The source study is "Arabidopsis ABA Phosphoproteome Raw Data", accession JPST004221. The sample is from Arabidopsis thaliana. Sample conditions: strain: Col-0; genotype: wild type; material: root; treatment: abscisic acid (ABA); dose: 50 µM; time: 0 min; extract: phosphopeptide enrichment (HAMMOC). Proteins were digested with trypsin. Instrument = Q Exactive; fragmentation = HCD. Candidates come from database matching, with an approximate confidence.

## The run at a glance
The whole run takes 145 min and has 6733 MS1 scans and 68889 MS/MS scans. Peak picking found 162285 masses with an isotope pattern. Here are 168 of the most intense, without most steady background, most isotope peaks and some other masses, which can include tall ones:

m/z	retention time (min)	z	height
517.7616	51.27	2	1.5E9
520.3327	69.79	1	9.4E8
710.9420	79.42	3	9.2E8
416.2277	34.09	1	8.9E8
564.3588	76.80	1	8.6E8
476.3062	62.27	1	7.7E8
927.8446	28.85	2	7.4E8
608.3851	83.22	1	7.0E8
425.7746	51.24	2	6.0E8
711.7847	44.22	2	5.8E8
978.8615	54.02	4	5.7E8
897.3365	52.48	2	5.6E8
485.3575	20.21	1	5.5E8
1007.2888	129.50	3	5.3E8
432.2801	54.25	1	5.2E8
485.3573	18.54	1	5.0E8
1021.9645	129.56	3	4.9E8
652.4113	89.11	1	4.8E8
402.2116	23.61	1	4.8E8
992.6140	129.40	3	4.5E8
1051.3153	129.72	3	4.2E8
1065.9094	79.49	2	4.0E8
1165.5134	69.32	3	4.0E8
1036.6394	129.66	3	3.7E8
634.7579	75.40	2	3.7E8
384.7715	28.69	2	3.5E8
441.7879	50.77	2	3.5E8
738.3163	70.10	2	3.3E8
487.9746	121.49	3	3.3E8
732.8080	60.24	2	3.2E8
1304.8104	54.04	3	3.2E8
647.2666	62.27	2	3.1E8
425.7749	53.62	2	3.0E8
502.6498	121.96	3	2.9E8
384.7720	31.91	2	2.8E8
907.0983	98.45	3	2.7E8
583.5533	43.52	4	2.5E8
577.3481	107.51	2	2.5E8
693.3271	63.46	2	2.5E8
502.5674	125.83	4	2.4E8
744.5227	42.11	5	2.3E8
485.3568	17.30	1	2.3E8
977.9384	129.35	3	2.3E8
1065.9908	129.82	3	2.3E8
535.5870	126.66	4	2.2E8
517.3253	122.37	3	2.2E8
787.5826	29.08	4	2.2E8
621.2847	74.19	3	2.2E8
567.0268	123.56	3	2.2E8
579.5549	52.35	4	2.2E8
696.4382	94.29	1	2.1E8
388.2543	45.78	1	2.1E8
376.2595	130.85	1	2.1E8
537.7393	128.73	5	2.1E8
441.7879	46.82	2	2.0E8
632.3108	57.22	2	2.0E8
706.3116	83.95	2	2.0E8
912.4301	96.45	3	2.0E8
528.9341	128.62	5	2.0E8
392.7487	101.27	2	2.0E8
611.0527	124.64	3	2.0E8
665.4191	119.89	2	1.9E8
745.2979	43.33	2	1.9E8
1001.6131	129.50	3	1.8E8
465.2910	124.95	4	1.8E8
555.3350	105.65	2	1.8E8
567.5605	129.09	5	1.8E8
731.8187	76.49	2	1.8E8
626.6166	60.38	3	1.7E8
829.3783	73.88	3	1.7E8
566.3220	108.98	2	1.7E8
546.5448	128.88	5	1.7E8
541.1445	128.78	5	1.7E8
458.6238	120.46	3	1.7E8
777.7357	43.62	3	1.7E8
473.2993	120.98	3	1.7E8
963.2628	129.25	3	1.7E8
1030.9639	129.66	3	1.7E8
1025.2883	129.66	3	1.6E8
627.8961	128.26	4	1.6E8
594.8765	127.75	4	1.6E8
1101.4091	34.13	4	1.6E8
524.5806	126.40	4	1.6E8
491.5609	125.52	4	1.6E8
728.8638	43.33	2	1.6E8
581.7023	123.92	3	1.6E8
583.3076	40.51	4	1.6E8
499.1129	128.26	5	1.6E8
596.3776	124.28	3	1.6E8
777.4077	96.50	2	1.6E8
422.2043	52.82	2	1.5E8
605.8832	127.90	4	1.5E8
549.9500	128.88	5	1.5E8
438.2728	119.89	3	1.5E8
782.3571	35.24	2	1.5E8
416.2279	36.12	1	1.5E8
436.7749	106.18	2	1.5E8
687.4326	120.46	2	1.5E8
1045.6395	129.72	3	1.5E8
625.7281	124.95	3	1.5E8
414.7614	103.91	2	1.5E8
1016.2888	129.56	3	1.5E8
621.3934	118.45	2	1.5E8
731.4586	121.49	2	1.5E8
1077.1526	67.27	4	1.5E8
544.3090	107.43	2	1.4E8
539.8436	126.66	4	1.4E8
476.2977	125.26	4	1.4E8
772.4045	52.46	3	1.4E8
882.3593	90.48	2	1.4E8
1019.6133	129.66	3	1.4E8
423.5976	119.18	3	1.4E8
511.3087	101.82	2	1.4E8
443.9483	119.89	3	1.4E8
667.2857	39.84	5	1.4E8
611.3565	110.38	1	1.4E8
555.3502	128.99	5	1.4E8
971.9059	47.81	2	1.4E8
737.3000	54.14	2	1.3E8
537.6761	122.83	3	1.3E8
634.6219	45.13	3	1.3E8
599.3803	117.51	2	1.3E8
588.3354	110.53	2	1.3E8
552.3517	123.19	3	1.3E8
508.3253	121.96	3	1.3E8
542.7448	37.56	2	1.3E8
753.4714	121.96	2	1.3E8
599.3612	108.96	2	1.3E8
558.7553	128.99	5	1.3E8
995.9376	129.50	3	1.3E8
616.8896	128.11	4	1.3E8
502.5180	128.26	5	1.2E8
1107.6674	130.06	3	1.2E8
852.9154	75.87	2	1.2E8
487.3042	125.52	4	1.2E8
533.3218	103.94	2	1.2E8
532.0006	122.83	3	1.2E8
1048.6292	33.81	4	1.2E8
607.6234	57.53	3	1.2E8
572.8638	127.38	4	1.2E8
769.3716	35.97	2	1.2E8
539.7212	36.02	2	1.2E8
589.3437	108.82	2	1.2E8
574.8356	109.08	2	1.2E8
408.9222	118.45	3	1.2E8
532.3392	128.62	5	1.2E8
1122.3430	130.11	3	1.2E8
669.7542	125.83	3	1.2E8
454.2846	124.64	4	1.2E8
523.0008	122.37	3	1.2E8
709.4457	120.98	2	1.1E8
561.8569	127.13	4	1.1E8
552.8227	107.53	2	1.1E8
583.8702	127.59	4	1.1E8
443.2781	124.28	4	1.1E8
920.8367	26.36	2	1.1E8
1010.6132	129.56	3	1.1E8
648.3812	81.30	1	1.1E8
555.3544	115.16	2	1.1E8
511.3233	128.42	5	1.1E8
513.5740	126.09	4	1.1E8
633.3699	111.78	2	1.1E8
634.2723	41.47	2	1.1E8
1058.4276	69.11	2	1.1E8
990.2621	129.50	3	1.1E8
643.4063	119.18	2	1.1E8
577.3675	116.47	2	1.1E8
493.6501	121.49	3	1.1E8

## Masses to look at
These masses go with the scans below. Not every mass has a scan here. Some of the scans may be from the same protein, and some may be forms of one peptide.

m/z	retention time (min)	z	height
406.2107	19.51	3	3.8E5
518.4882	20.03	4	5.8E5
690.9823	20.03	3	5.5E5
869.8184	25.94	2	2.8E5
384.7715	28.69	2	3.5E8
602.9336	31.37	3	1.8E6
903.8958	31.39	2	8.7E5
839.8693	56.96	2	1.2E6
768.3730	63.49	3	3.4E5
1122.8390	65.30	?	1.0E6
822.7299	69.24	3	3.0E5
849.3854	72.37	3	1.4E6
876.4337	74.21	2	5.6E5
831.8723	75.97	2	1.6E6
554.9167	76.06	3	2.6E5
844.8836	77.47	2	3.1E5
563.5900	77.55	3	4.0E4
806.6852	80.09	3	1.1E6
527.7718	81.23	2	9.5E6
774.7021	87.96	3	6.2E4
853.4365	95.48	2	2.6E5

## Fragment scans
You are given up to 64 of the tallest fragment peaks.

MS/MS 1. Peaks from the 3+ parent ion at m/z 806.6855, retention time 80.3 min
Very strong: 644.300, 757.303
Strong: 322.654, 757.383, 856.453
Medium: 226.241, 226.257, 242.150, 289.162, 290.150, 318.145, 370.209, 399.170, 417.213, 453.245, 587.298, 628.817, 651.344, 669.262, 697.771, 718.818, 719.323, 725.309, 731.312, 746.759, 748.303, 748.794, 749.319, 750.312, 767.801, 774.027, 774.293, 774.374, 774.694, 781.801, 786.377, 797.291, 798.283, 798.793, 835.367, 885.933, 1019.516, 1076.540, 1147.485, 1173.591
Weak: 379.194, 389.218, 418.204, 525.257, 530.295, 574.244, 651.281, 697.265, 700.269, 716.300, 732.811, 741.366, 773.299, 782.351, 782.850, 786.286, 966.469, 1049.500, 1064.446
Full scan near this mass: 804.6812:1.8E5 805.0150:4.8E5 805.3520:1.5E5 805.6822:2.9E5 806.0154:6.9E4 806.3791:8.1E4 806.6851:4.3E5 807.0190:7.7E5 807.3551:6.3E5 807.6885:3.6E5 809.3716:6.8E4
First choice: LQQT[Phospho]PTPM[Oxidation]AT[Phospho]PGYVIPEENR
Confidence: fairly high
Other candidates: LQQTPT[Phospho]PM[Oxidation]AT[Phospho]PGYVIPEENR [very low]
Positional isomers that this scan does not fully resolve.
Peaks accounted for, assuming the first:
  644.300 y5
  856.453 y7
  757.383 y6
  322.654 y5(2+)
  1147.485 b10-98
  1173.591 y10
  587.298 y10(2+)
  453.245 b4-98
  749.319 b6
  242.150 b2
  731.312 b6-18
  1019.516 y8
  835.367 y14(2+)
  786.377 y14-98(2+)
  417.213 int PGYV
  774.027 parent-98(3+)
  318.145 int PGY
  1076.540 y9
  370.209 b3
  651.344 b6-98
  289.162 y2
  628.817 y11-98(2+)
  530.295 int PGYVI
  379.194 y6(2+)
  966.469 b9-98
  418.204 y3
  1064.446 b9

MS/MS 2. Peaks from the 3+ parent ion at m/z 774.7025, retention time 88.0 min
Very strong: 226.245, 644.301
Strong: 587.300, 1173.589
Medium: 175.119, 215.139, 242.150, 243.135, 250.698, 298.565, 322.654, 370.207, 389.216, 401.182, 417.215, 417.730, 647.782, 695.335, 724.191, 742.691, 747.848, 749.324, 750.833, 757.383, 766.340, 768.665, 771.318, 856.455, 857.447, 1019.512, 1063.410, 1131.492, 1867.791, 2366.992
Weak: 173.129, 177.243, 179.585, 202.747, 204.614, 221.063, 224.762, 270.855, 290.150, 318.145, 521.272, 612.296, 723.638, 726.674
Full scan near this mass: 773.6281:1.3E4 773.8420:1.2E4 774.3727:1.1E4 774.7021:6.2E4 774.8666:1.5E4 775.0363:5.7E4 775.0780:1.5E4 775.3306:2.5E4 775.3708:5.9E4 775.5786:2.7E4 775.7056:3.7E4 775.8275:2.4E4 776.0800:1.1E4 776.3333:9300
Against scan 1, this peptide measures about 95.95 Da lighter. The peaks in common include that scan's b6, y5, y5(2+), y6, y7, y8, y10 and y10(2+).
First choice: LQQT[Phospho]PTPMATPGYVIPEENR
Confidence: low
Other candidates: LQQTPT[Phospho]PMATPGYVIPEENR [very low]
Positional isomers that this scan does not fully resolve.
Peaks accounted for, assuming the first:
  644.301 y5
  1173.589 y10
  587.300 y10(2+)
  757.383 y6
  856.455 y7
  322.654 y5(2+)
  1131.492 b10-18
  401.182 y3-17
  242.150 b2
  1019.512 y8
  417.215 int PGYV
  370.207 b3
  749.324 b6
  175.119 y1
  318.145 int PGY

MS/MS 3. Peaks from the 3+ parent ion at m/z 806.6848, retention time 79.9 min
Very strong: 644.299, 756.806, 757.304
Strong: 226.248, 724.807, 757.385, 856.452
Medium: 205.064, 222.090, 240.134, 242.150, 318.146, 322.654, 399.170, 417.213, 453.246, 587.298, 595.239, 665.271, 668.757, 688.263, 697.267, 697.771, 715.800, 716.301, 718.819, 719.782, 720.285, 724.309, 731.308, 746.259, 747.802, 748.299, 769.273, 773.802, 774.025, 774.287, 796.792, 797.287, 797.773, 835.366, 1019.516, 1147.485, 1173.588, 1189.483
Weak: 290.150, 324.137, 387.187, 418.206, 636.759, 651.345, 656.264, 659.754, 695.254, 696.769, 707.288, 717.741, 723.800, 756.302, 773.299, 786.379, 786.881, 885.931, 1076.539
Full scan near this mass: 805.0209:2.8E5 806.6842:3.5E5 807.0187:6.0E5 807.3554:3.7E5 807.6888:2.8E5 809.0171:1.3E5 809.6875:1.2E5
Same precursor as scan 1 and at about the same time. Recurring here: scan 1's y5(2+), y6, y7, y8, y9, y10, y10(2+) and y14(2+).
First choice: LQQT[Phospho]PTPM[Oxidation]AT[Phospho]PGYVIPEENR
Confidence: fairly high
Other candidates: LQQTPT[Phospho]PM[Oxidation]AT[Phospho]PGYVIPEENR [very low]
Positional isomers that this scan does not fully resolve.
Peaks accounted for, assuming the first:
  644.299 y5
  757.385 y6
  856.452 y7
  322.654 y5(2+)
  587.298 y10(2+)
  1173.588 y10
  1147.485 b10-98
  774.025 parent-98(3+)
  453.246 b4-98
  242.150 b2
  1019.516 y8
  318.146 int PGY
  731.308 b6-18
  835.366 y14(2+)
  417.213 int PGYV
  1076.539 y9
  418.206 y3
  786.881 y14-98(2+) 13C
  786.379 y14-98(2+)
  651.345 b6-98

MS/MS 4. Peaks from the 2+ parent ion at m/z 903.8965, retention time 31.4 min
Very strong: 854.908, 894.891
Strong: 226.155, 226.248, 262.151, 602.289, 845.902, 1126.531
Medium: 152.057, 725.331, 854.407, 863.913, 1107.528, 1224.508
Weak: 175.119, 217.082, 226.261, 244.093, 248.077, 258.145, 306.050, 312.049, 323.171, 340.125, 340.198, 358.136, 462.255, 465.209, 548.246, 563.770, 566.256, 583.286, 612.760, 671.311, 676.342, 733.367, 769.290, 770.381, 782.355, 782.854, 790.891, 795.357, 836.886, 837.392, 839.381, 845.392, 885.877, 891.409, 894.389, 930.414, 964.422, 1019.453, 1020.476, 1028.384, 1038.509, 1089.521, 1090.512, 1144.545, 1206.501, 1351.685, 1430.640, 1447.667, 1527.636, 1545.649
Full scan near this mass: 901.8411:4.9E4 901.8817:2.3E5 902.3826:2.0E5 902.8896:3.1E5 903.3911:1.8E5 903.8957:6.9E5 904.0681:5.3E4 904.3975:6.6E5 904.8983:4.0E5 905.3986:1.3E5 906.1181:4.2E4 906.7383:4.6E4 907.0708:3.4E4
First choice: ENNPKPVC[Carbamidomethyl]VS[Phospho]PQDSR
Confidence: high
Other candidates: none
Peaks accounted for:
  854.908 parent-98(2+)
  894.891 parent-18(2+)
  1126.531 y10-98
  226.155 int PK
  602.289 y5
  262.151 y2
  1224.508 y10
  1107.528 b10-98
  725.331 y12(2+)
  340.125 b3-18
  676.342 y12-98(2+)
  1527.636 b13-18
  1447.667 b13-98
  244.093 b2
  769.290 y6
  733.367 y13-98(2+)
  930.414 y8-98
  782.854 y13(2+) 13C
  358.136 b3
  1545.649 b13
  340.198 int NPK
  782.355 y13(2+)
  1351.685 y12-98
  1028.384 y8
  839.381 y14(2+)
  175.119 y1
  671.311 y6-98
  1038.509 b9
  566.256 b5-17
  1206.501 y10-18
  583.286 b5
  612.760 y10(2+)
  563.770 y10-98(2+)
  770.381 y7-98

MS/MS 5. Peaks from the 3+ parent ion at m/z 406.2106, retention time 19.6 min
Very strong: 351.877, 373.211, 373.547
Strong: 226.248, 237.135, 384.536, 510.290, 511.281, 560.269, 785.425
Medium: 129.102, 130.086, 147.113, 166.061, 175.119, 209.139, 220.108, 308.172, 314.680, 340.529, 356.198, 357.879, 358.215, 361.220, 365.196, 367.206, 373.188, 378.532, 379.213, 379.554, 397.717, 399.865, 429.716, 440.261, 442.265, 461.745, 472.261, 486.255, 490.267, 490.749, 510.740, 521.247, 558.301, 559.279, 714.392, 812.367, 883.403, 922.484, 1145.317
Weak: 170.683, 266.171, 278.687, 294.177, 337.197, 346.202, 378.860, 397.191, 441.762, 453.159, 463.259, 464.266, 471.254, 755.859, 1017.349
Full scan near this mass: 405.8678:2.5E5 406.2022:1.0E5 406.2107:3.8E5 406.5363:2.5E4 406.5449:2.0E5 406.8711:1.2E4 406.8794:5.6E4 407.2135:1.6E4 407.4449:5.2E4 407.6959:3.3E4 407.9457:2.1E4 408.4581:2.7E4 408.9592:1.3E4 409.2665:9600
First choice: no reliable match

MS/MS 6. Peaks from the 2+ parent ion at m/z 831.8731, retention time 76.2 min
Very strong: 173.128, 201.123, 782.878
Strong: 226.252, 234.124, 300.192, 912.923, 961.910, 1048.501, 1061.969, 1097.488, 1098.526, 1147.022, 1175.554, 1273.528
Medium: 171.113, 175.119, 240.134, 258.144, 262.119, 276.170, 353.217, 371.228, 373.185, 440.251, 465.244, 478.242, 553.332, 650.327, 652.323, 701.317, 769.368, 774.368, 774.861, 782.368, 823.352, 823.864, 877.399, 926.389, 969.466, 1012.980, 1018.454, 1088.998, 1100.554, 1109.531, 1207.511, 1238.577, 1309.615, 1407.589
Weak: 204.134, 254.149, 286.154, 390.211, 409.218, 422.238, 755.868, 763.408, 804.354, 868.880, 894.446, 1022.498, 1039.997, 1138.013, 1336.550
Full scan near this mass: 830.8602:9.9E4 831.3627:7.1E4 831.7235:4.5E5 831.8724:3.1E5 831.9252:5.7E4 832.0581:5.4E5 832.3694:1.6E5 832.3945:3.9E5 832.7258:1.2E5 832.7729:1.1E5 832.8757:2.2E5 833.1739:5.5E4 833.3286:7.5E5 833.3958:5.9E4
First choice: NFKPDS[Phospho]MLGQGGFGK
Confidence: high
Other candidates: none
Peaks accounted for:
  782.878 parent-98(2+)
  1175.554 y12-98
  1273.528 y12
  234.124 a2
  823.352 parent-17(2+)
  262.119 b2
  650.327 y7
  701.317 y13(2+)
  465.244 y5
  652.323 y13-98(2+)
  774.861 y14(2+)
  373.185 b3-17
  204.134 y2
  894.446 y9
  390.211 b3
  763.408 y8

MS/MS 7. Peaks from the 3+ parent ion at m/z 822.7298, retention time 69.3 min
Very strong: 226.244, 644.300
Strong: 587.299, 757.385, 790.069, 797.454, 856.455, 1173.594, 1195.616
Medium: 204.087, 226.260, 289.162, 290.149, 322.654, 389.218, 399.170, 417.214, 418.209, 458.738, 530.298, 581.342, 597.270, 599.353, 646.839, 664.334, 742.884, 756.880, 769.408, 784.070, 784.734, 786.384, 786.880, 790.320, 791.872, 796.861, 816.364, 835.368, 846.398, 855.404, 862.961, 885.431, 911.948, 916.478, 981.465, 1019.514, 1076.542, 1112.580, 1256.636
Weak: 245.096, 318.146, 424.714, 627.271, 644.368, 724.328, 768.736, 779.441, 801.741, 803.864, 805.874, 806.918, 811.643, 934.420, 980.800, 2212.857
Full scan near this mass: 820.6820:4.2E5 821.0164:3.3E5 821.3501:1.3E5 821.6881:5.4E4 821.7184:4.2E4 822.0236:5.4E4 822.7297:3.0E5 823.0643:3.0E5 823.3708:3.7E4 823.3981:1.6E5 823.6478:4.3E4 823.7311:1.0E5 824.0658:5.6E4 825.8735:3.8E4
Against scan 1, this peptide measures about 48.13 Da heavier. Shared peaks include that scan's y5(2+), y6, y7, y8, y9, y10, y10(2+) and y14(2+). Shifted by that mass: scan 1's b6 to 797.454 (b7 here), b9 to 1112.580 (b10 here).
First choice: KLQQTPTPM[Oxidation]AT[Phospho]PGYVIPEENR
Confidence: high
Other candidates: none
Peaks accounted for:
  644.300 y5
  757.385 y6
  856.455 y7
  790.069 parent-98(3+)
  1195.616 b11-98
  587.299 y10(2+)
  1173.594 y10
  797.454 b7
  1019.514 y8
  835.368 y14(2+)
  599.353 b5
  1076.542 y9
  756.880 b14-98(2+)
  855.404 b15(2+)
  322.654 y5(2+)
  417.214 int PGYV
  786.880 y14-98(2+) 13C
  1256.636 y11-98
  289.162 y2
  796.861 b14-18(2+)
  846.398 b15-18(2+)
  786.384 y14-98(2+)
  911.948 b16(2+)
  885.431 y16-98(2+)
  581.342 b5-18
  646.839 b12-98(2+)
  530.298 int PGYVI
  418.209 y3
  1112.580 b10
  664.334 y12-98(2+)
  862.961 b16-98(2+)
  779.441 b7-18
  245.096 int PM[Oxidation]
  724.328 b13(2+)
  627.271 y5-17
  805.874 b14(2+)
  318.146 int PGY
  934.420 y16(2+)

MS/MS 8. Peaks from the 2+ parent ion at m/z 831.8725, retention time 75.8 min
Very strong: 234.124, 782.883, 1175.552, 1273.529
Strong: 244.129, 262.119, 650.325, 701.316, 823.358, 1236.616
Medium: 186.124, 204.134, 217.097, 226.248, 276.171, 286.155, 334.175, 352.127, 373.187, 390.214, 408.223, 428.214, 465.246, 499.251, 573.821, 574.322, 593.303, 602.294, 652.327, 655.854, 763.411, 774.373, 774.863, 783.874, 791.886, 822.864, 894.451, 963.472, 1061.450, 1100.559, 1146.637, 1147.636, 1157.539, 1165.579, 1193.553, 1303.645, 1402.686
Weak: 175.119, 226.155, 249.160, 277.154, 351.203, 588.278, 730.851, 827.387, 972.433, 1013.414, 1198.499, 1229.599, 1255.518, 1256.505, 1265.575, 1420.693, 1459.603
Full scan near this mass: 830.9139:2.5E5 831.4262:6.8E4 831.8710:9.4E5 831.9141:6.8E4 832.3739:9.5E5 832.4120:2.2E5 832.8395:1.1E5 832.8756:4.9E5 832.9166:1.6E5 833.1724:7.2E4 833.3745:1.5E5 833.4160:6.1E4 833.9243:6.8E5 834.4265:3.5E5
Same precursor as scan 6 and at about the same time. Shared peaks include that scan's b3, y2, y5, y7, y8, y9, y12 and y13(2+).
First choice: NFKPDS[Phospho]MLGQGGFGK
Confidence: high
Other candidates: none
Peaks accounted for:
  782.883 parent-98(2+)
  1175.552 y12-98
  1273.529 y12
  234.124 a2
  262.119 b2
  823.358 parent-17(2+)
  701.316 y13(2+)
  650.325 y7
  652.327 y13-98(2+)
  204.134 y2
  465.246 y5
  276.171 int FK
  390.214 b3
  373.187 b3-17
  963.472 y10-98
  763.411 y8
  822.864 parent-18(2+)
  1061.450 y10
  894.451 y9
  1157.539 b11-98
  602.294 b5
  1303.645 y13-98
  186.124 y2-18
  334.175 y3-17
  593.303 y6
  408.223 y4
  1255.518 b11
  1198.499 b10
  588.278 y12-98(2+)
  1256.505 y12-17
  226.155 int KP
  1459.603 b13
  351.203 y3
  1013.414 b8

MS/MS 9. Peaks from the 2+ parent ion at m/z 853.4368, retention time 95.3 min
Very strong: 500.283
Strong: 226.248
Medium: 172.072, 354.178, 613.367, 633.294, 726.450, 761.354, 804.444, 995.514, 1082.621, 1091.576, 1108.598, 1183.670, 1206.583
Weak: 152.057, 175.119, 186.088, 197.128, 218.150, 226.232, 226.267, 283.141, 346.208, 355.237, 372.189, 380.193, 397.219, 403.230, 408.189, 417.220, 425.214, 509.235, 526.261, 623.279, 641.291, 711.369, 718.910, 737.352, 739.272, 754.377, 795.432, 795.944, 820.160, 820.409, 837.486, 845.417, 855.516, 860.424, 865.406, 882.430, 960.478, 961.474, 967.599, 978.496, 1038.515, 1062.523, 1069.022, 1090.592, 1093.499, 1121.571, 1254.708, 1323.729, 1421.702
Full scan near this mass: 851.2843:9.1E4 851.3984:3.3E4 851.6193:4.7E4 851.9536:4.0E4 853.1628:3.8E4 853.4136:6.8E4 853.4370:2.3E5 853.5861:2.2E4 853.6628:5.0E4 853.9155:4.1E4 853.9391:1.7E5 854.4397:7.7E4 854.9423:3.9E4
First choice: GNIS[Phospho]ATDLQLIPGGAAK
Confidence: fairly high
Other candidates: none
Peaks accounted for:
  500.283 y6
  613.367 y7
  1108.598 b11-98
  804.444 parent-98(2+)
  726.450 y8
  1082.621 y11
  354.178 b4-98
  1183.670 y12
  995.514 b10-98
  1206.583 b11
  172.072 b2
  425.214 b5-98
  754.377 b8-98
  967.599 y10
  882.430 b9-98
  403.230 y5
  526.261 b6-98
  218.150 y2
  283.141 int PGGA
  1093.499 b10
  1254.708 y13
  837.486 y9-17
  641.291 b7-98
  1421.702 y14
  718.910 y15-98(2+)
  1323.729 y14-98
  739.272 b7
  355.237 int LQL
  346.208 y4
  186.088 int GGA

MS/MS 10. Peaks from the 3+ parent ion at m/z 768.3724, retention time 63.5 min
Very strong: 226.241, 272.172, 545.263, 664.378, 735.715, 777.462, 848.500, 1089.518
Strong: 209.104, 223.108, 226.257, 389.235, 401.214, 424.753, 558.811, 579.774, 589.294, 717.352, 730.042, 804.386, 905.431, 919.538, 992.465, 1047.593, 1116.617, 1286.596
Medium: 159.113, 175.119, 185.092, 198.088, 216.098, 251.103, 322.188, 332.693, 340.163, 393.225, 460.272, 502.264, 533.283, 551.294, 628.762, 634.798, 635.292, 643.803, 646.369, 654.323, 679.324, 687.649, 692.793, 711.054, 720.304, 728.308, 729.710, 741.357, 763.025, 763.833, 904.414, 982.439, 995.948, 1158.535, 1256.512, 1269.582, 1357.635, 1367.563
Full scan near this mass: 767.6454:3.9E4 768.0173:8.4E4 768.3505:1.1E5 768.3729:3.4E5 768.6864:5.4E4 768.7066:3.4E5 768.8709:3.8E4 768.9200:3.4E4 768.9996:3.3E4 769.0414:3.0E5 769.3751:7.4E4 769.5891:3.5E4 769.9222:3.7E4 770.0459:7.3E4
First choice: HAIAGTLLAAQS[Phospho]PSTSQSTEPR
Confidence: high
Other candidates: none
Peaks accounted for:
  272.172 y2
  735.715 parent-98(3+)
  664.378 b7
  1089.518 y10
  545.263 y10(2+)
  777.462 b8
  848.500 b9
  424.753 b9(2+)
  804.386 y7
  389.235 b8(2+)
  579.774 y11-98(2+)
  919.538 b10
  558.811 b12-98(2+)
  905.431 y8
  1116.617 b12-98
  589.294 y5
  209.104 b2
  717.352 y6
  401.214 y3
  992.465 y9
  1047.593 b11
  1286.596 y12-98
  322.188 b3
  551.294 b6
  1256.512 y11
  1158.535 y11-98
  692.793 y12(2+)
  741.357 b15-18(2+)
  646.369 b7-18
  679.324 y13-98(2+)
  460.272 b10(2+)
  175.119 y1
  502.264 y4
  393.225 b4
  763.833 y14(2+)
  643.803 y12-98(2+)
  1357.635 y13-98
  198.088 int SQ-18
  728.308 y13(2+)
  332.693 b7(2+)
  533.283 b6-18
  185.092 int PS
  216.098 int SQ
  628.762 y11(2+)

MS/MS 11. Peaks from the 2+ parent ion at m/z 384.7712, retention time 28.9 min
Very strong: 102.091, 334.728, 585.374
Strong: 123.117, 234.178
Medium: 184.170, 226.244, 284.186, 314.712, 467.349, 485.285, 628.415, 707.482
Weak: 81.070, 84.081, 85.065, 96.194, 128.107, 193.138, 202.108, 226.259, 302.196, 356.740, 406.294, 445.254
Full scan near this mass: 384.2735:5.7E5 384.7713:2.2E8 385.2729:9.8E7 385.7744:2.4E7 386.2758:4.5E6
First choice: unassigned

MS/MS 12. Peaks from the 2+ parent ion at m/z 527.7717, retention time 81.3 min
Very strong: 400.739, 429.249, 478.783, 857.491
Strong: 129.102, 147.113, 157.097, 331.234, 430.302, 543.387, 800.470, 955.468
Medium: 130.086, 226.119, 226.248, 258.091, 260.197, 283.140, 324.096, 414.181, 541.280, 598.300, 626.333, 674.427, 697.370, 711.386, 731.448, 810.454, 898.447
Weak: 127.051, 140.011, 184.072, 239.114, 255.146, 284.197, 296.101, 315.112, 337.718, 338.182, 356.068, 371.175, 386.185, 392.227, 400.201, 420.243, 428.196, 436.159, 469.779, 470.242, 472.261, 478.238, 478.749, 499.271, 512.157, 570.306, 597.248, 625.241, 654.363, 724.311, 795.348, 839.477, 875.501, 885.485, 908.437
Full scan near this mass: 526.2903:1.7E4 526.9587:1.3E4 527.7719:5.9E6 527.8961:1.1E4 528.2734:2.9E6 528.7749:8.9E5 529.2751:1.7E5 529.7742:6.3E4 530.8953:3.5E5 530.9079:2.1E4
First choice: VGS[Phospho]GMIVAIK
Confidence: high
Other candidates: none
Peaks accounted for:
  857.491 y9-98
  478.783 parent-98(2+)
  429.249 y9-98(2+)
  400.739 y8-98(2+)
  147.113 y1
  331.234 y3
  157.097 b2
  955.468 y9
  543.387 y5
  430.302 y4
  800.470 y8-98
  129.102 a2
  898.447 y8
  731.448 y7
  260.197 y2
  697.370 b8-98
  414.181 b5-98
  130.086 y1-17
  674.427 y6
  626.333 b7-98
  324.096 b3
  810.454 b9-98
  283.140 b4-98
  226.119 b3-98
  284.197 int IVA
  795.348 b8
  597.248 a6
  625.241 b6
  512.157 b5
  908.437 b9
  356.068 int S[Phospho]GM
  724.311 b7
  337.718 y6(2+)
  296.101 a3
  478.238 y9(2+)

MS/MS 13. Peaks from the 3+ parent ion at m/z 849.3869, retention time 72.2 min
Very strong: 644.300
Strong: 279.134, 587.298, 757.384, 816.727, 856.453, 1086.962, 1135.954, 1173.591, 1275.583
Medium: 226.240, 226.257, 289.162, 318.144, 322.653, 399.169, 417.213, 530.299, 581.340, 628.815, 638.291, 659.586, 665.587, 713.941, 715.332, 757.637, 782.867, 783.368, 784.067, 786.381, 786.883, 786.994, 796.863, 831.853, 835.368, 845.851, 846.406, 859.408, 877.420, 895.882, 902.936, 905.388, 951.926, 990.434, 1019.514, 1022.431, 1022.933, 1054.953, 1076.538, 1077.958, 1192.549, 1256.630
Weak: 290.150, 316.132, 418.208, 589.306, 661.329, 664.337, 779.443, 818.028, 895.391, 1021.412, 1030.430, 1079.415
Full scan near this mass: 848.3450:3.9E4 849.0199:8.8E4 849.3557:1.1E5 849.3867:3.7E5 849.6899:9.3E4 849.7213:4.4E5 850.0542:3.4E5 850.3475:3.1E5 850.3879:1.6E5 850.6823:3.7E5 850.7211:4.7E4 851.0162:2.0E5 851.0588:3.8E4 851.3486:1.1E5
Relative to scan 7, the neutral mass is about 79.97 Da heavier. The peaks in common include that scan's y5(2+), y6, y7, y8, y9, y10, y10(2+) and y14(2+). Moved by the same mass, divided by the ion's charge: scan 7's b7 to 877.420, b10 to 1192.549, b14(2+) to 845.851, b15(2+) to 895.391, b16(2+) to 951.926.
First choice: KLQQT[Phospho]PTPM[Oxidation]AT[Phospho]PGYVIPEENR
Confidence: fairly high
Other candidates: none
Peaks accounted for:
  644.300 y5
  856.453 y7
  757.384 y6
  816.727 parent-98(3+)
  587.298 y10(2+)
  1173.591 y10
  1275.583 b11-98
  859.408 b7-18
  1019.514 y8
  581.340 b5-98
  835.368 y14(2+)
  1076.538 y9
  796.863 b14-98(2+)
  322.653 y5(2+)
  902.936 b16-98(2+)
  877.420 b7
  786.883 y14-98(2+) 13C
  417.213 int PGYV
  715.332 b13-98(2+)
  289.162 y2
  638.291 b11-98(2+)
  318.144 int PGY
  786.381 y14-98(2+)
  951.926 b16(2+)
  530.299 int PGYVI
  1192.549 b10
  1256.630 y11-98
  628.815 y11-98(2+)
  845.851 b14(2+)
  316.132 int PM[Oxidation]A
  895.391 b15(2+)
  664.337 y12-98(2+)
  779.443 b7-98
  418.208 y3

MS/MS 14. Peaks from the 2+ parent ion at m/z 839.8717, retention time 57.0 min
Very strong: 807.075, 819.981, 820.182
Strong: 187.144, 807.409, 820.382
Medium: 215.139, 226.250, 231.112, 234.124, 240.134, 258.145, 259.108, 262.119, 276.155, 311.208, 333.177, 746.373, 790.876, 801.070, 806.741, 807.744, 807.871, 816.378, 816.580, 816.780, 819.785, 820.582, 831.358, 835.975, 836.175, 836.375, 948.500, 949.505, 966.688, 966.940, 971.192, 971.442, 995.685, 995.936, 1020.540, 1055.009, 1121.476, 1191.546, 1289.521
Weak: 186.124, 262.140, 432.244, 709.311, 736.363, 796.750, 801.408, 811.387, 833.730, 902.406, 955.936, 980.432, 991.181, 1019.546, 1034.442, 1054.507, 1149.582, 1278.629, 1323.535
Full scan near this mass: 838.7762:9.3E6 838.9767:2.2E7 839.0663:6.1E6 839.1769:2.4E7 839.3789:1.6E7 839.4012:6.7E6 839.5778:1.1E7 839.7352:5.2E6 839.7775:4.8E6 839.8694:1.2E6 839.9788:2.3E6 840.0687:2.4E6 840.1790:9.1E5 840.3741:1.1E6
Relative to scan 6, this peptide measures about 16.00 Da heavier. The peaks in common include that scan's b2. Shifted by that mass, divided by the ion's charge: that scan's y12 to 1289.521, y13(2+) to 709.311.
First choice: NFKPDS[Phospho]M[Oxidation]LGQGGFGK
Confidence: low
Other candidates: none
Peaks accounted for:
  790.876 parent-98(2+)
  1191.546 y12-98
  1289.521 y12
  234.124 a2
  831.358 parent-17(2+)
  262.119 b2
  807.871 parent-64(2+)
  746.373 y8-17
  186.124 y2-18
  709.311 y13(2+)

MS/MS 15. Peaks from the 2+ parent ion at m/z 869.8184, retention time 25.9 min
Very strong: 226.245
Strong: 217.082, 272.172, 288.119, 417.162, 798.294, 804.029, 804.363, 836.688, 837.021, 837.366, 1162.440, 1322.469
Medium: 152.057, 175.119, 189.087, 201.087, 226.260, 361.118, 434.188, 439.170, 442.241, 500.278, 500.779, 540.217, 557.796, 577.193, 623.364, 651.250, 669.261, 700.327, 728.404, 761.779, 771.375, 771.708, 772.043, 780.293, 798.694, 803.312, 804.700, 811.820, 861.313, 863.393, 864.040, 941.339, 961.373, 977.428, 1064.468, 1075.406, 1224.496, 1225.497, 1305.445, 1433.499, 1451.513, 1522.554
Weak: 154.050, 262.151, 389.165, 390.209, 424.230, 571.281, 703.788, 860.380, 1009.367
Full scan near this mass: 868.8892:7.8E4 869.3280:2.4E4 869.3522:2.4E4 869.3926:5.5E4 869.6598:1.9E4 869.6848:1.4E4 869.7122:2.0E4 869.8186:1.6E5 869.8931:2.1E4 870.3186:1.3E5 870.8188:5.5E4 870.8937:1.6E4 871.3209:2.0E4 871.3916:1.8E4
First choice: SEAEC[Carbamidomethyl]SNYEETS[Phospho]PR
Confidence: high
Other candidates: none
Peaks accounted for:
  272.172 y2
  217.082 b2
  1162.440 y9
  1322.469 y10
  288.119 b3
  417.162 b4
  669.261 y5
  1075.406 y8
  761.779 y12(2+)
  189.087 a2
  201.087 int EA
  961.373 y7
  540.217 y4
  577.193 b5
  439.170 y3
  1064.468 y9-98
  361.118 int AEC[Carbamidomethyl]
  700.327 y6-98
  651.250 y5-18
  1522.554 y12
  1225.497 y10-98 13C
  442.241 y4-98
  780.293 y6-18
  1224.496 y10-98
  977.428 y8-98
  941.339 b8
  1451.513 y11
  863.393 y7-98
  1433.499 y11-18
  1305.445 y10-17
  175.119 y1
  571.281 y5-98
  389.165 a4

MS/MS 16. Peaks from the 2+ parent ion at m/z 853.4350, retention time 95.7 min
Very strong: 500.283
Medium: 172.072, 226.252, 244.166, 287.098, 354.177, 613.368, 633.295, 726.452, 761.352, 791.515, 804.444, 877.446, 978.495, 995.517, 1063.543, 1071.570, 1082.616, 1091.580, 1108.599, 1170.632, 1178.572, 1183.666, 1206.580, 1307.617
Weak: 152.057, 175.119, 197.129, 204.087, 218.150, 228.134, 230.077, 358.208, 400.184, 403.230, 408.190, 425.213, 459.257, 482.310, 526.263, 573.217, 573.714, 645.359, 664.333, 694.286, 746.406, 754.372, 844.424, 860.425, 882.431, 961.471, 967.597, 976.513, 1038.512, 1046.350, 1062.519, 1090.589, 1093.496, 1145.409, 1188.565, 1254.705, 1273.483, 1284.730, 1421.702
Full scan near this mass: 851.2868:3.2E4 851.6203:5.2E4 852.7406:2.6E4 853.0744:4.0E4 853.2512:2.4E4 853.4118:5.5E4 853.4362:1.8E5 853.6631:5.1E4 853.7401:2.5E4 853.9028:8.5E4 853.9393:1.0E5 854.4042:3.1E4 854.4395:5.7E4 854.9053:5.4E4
Same precursor as scan 9 and at about the same time. Recurring here: that scan's y6, y7, y8, y10, y11, y12, y13 and y14.
First choice: GNIS[Phospho]ATDLQLIPGGAAK
Confidence: fairly high
Other candidates: none
Peaks accounted for:
  500.283 y6
  804.444 parent-98(2+)
  1108.599 b11-98
  613.368 y7
  1183.666 y12
  995.517 b10-98
  726.452 y8
  1082.616 y11
  354.177 b4-98
  1206.580 b11
  172.072 b2
  967.597 y10
  526.263 b6-98
  425.213 b5-98
  403.230 y5
  228.134 int NI
  754.372 b8-98
  1254.705 y13
  218.150 y2
  882.431 b9-98
  1093.496 b10
  1421.702 y14
  1188.565 b11-18
  844.424 parent-18(2+)

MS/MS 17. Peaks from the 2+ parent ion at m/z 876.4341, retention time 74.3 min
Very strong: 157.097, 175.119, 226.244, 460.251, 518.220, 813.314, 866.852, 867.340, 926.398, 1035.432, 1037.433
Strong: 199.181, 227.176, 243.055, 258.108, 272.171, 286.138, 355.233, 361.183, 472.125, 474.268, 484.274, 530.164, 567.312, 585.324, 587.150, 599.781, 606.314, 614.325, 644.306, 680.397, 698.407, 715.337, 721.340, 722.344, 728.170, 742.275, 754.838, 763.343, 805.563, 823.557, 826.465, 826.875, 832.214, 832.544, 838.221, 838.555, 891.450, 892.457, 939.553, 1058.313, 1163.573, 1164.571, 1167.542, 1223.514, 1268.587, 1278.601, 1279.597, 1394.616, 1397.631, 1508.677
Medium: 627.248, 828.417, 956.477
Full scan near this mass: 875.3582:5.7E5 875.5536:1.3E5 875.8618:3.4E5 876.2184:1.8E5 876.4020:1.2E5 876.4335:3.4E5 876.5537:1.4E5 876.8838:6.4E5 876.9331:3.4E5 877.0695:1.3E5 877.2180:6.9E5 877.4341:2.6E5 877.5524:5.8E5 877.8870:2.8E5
First choice: IIQETLQIADS[Phospho]PTSR
Confidence: high
Other candidates: none
Peaks accounted for:
  813.314 y7
  175.119 y1
  460.251 y4
  1037.433 y9-17
  926.398 y8
  199.181 a2
  644.306 y6-98
  715.337 y7-98
  1167.542 y10
  355.233 b3
  1268.587 y11
  826.465 b7
  286.138 int PTS
  742.275 y6
  227.176 b2
  754.838 y13-17(2+)
  585.324 b5
  1508.677 y13-17
  1397.631 y12
  258.108 int QE
  567.312 b5-18
  763.343 y13(2+)
  939.553 b8
  680.397 b6-18
  484.274 b4
  698.407 b6
  956.477 y9-98
  627.248 y5
  828.417 y8-98

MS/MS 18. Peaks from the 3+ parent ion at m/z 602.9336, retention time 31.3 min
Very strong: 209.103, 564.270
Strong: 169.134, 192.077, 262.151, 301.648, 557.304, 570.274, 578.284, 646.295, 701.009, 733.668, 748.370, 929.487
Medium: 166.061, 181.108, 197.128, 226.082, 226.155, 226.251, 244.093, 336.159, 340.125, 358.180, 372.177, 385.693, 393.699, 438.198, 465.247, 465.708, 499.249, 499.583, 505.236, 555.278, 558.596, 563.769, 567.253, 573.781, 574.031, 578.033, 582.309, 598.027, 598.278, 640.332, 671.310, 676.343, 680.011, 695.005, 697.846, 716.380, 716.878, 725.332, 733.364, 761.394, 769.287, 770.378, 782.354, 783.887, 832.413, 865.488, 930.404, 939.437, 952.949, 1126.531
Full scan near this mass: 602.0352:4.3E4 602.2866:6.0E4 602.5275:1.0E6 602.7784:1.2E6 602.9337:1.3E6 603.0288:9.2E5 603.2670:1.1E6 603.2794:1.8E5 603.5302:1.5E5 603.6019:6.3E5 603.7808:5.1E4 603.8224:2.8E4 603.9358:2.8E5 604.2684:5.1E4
Same neutral mass as scan 4, in a different charge state and at about the same time. Recurring here: that scan's b2, y2, y6, y12(2+) and y13(2+).
First choice: ENNPKPVC[Carbamidomethyl]VS[Phospho]PQDSR
Confidence: high
Other candidates: none
Peaks accounted for:
  570.274 parent-98(3+)
  262.151 y2
  301.648 y5(2+)
  770.378 y7-98
  676.343 y12-98(2+)
  336.159 y6-98(2+)
  563.769 y10-98(2+)
  725.332 y12(2+)
  761.394 b7-18
  244.093 b2
  1126.531 y10-98
  226.082 b2-18
  385.693 y7-98(2+)
  671.310 y6-98
  733.364 y13-98(2+)
  930.404 y8-98
  340.125 b3-18
  782.354 y13(2+)
  505.236 y4
  769.287 y6
  465.708 y8-98(2+)
  939.437 b8
  582.309 int PKPVC[Carbamidomethyl]

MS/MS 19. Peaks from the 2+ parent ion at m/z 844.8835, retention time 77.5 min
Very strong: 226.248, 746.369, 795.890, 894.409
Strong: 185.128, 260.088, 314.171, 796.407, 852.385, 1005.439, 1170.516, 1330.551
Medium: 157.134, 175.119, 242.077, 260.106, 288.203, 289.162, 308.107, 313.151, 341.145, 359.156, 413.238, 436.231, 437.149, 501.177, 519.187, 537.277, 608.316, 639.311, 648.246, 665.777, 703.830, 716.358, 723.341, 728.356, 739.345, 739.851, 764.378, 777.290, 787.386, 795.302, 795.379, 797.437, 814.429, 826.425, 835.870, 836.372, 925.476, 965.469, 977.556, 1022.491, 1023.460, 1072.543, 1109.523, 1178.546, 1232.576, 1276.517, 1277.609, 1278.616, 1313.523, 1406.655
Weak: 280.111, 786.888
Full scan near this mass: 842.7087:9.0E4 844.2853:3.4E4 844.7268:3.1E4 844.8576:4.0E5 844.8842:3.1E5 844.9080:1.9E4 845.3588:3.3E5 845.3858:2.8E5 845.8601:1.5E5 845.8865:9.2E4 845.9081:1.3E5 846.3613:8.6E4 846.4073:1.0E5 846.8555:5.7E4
First choice: IAEVS[Phospho]SGIEDATFNR
Confidence: high
Other candidates: none
Peaks accounted for:
  795.890 parent-98(2+)
  852.385 y7
  185.128 b2
  314.171 b3
  1022.491 y9
  1178.546 y11-98
  175.119 y1
  1276.517 y11
  608.316 y5
  703.830 y13-98(2+)
  723.341 y6
  639.311 y12-98(2+)
  1109.523 y10
  537.277 y4
  157.134 a2
  1278.616 y12-98 13C
  436.231 y3
  965.469 y8
  1277.609 y12-98
  836.372 parent-17(2+)
  1406.655 y13-98
  413.238 b4
  739.851 y14-98(2+) 13C
  739.345 y14-98(2+)
  835.870 parent-18(2+)
  289.162 y2

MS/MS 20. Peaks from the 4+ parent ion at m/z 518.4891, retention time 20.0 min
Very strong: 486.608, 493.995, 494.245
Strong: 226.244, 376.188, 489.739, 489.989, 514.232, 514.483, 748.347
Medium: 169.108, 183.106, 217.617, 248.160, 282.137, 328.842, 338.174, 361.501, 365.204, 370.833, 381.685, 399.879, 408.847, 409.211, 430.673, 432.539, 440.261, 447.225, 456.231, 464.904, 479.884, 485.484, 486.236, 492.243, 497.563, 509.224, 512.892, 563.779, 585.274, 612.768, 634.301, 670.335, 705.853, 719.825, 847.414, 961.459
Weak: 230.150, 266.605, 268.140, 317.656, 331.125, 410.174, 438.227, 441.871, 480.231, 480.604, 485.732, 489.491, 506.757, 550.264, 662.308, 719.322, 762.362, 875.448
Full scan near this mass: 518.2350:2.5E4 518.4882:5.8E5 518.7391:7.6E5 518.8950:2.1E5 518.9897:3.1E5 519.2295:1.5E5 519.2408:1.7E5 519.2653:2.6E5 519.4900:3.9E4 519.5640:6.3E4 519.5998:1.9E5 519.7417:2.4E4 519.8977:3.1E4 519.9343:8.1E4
First choice: RAHS[Phospho]EAQLHNVNQEETK
Confidence: high
Other candidates: none
Peaks accounted for:
  494.245 parent-98(4+) 13C
  493.995 parent-98(4+)
  514.483 parent-17(4+) 13C
  514.232 parent-17(4+)
  748.347 y6
  248.160 y2
  408.847 b10(3+)
  183.106 b3(2+)
  430.673 b7(2+)
  670.335 y11(2+)
  847.414 y7
  370.833 b9(3+)
  961.459 y8
  365.204 b3
  282.137 b5-98(2+)
  381.685 b7-98(2+)
  705.853 y12(2+)
  217.617 b4-98(2+)
  479.884 b12(3+)
  447.225 y11(3+)
  719.825 b12(2+) 13C
  563.779 b10-98(2+)
  634.301 y5
  612.768 b10(2+)
  441.871 b11(3+)
  317.656 y5(2+)
  719.322 b12(2+)
  762.362 b7-98
  506.757 b9-98(2+)
  875.448 b8-98
  331.125 b5(2+)
  438.227 b8-98(2+)
  266.605 b4(2+)
  230.150 y2-18

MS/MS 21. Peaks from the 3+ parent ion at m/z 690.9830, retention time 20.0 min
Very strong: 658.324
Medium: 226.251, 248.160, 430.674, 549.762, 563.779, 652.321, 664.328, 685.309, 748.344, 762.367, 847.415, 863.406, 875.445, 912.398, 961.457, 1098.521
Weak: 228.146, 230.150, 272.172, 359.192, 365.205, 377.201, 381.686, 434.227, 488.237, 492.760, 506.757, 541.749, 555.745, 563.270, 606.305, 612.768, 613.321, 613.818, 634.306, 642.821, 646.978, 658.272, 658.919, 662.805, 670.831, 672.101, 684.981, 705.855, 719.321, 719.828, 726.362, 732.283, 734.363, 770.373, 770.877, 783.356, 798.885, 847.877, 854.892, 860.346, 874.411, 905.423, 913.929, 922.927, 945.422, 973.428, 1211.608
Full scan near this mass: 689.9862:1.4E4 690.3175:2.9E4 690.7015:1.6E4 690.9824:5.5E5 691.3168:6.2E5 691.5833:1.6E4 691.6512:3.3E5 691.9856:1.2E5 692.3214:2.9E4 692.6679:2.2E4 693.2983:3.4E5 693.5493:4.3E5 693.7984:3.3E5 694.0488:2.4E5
The same neutral mass as scan 20, in a different charge state and at about the same time. The peaks in common include that scan's b10(2+), b12(2+), y2, y5, y6, y7, y8 and y12(2+).
First choice: RAHS[Phospho]EAQLHNVNQEETK
Confidence: high
Other candidates: none
Peaks accounted for:
  658.324 parent-98(3+)
  961.457 y8
  248.160 y2
  685.309 parent-17(3+)
  863.406 b15-98(2+)
  549.762 y9(2+)
  847.415 y7
  430.674 b7(2+)
  875.445 b8-98
  563.779 b10-98(2+)
  762.367 b7-98
  748.344 y6
  912.398 b15(2+)
  1098.521 y9
  555.745 b9(2+)
  506.757 b9-98(2+)
  973.428 b8
  634.306 y5
  434.227 b4-98
  606.305 y10(2+)
  798.885 b14-98(2+)
  381.686 b7-98(2+)
  228.146 b2
  230.150 y2-18
  684.981 parent-18(3+)
  612.768 b10(2+)
  847.877 b14(2+)
  365.205 b3
  913.929 b16-98(2+)
  563.270 b5-98
  705.855 y12(2+)
  719.828 b12(2+) 13C
  734.363 b13-98(2+)
  770.877 y13(2+) 13C
  613.818 b11-98(2+) 13C
  860.346 b7
  377.201 y3
  359.192 y3-18
  719.321 b12(2+)
  770.373 y13(2+)
  732.283 b6
  613.321 b11-98(2+)
  488.237 y4-18
  783.356 b13(2+)
  1211.608 y10

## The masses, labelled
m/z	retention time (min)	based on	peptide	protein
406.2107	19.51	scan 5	not assigned	-
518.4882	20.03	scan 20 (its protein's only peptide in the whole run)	RAHS[Phospho]EAQLHNVNQEETK	NLP1 (rests on one peptide)
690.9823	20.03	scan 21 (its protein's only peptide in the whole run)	RAHS[Phospho]EAQLHNVNQEETK	NLP1 (rests on one peptide)
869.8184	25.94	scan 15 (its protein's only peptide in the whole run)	SEAEC[Carbamidomethyl]SNYEETS[Phospho]PR	Sn1-specific diacylglycerol lipase alpha (A0A178VMV7) (rests on one peptide)
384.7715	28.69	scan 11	not assigned	-
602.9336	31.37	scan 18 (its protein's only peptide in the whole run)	ENNPKPVC[Carbamidomethyl]VS[Phospho]PQDSR	hypothetical protein (A0A7G2F8K8) (rests on one peptide)
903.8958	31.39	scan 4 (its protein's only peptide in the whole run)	ENNPKPVC[Carbamidomethyl]VS[Phospho]PQDSR	hypothetical protein (A0A7G2F8K8) (rests on one peptide)
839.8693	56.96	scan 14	NFKPDS[Phospho]M[Oxidation]LGQGGFGK (uncertain)	CST, if the peptide is right
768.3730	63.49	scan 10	HAIAGTLLAAQS[Phospho]PSTSQSTEPR	At5g66560
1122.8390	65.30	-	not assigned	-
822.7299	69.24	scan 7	KLQQTPTPM[Oxidation]AT[Phospho]PGYVIPEENR	hypothetical protein (A0A654GF01)
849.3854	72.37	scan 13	KLQQT[Phospho]PTPM[Oxidation]AT[Phospho]PGYVIPEENR	hypothetical protein (A0A654GF01)
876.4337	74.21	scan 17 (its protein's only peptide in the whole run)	IIQETLQIADS[Phospho]PTSR	Uncharacterized protein (Q56YF5) (rests on one peptide)
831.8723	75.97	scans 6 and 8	NFKPDS[Phospho]MLGQGGFGK	CST
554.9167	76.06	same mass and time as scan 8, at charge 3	NFKPDS[Phospho]MLGQGGFGK	CST
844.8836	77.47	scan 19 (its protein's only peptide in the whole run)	IAEVS[Phospho]SGIEDATFNR	TCHQD (rests on one peptide)
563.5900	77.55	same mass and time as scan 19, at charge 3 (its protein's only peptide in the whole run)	IAEVS[Phospho]SGIEDATFNR	TCHQD (rests on one peptide)
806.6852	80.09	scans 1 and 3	LQQT[Phospho]PTPM[Oxidation]AT[Phospho]PGYVIPEENR (site uncertain)	hypothetical protein (A0A654GF01)
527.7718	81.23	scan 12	VGS[Phospho]GMIVAIK	CST
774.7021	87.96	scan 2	LQQT[Phospho]PTPMATPGYVIPEENR (site uncertain)	hypothetical protein (A0A654GF01)
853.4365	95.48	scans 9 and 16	GNIS[Phospho]ATDLQLIPGGAAK	At5g66560

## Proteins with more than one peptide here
- Scans 1, 2, 3, 7 and 13: 2 peptides of hypothetical protein (AN1_LOCUS26742, A0A654GF01). These scans cover residues 395-415 of its 1270 residues.
- Scans 6, 8 and 12: 2 peptides of Probable serine/threonine-protein kinase CST (CST, P27450). These scans cover residues 85-99 and 115-124 of its 419 residues. Scan 14 may belong here too.
- Scans 9, 10 and 16: 2 peptides of BTB/POZ domain-containing protein At5g66560 (At5g66560, Q94A73). These scans cover residues 226-242 and 533-554 of its 668 residues.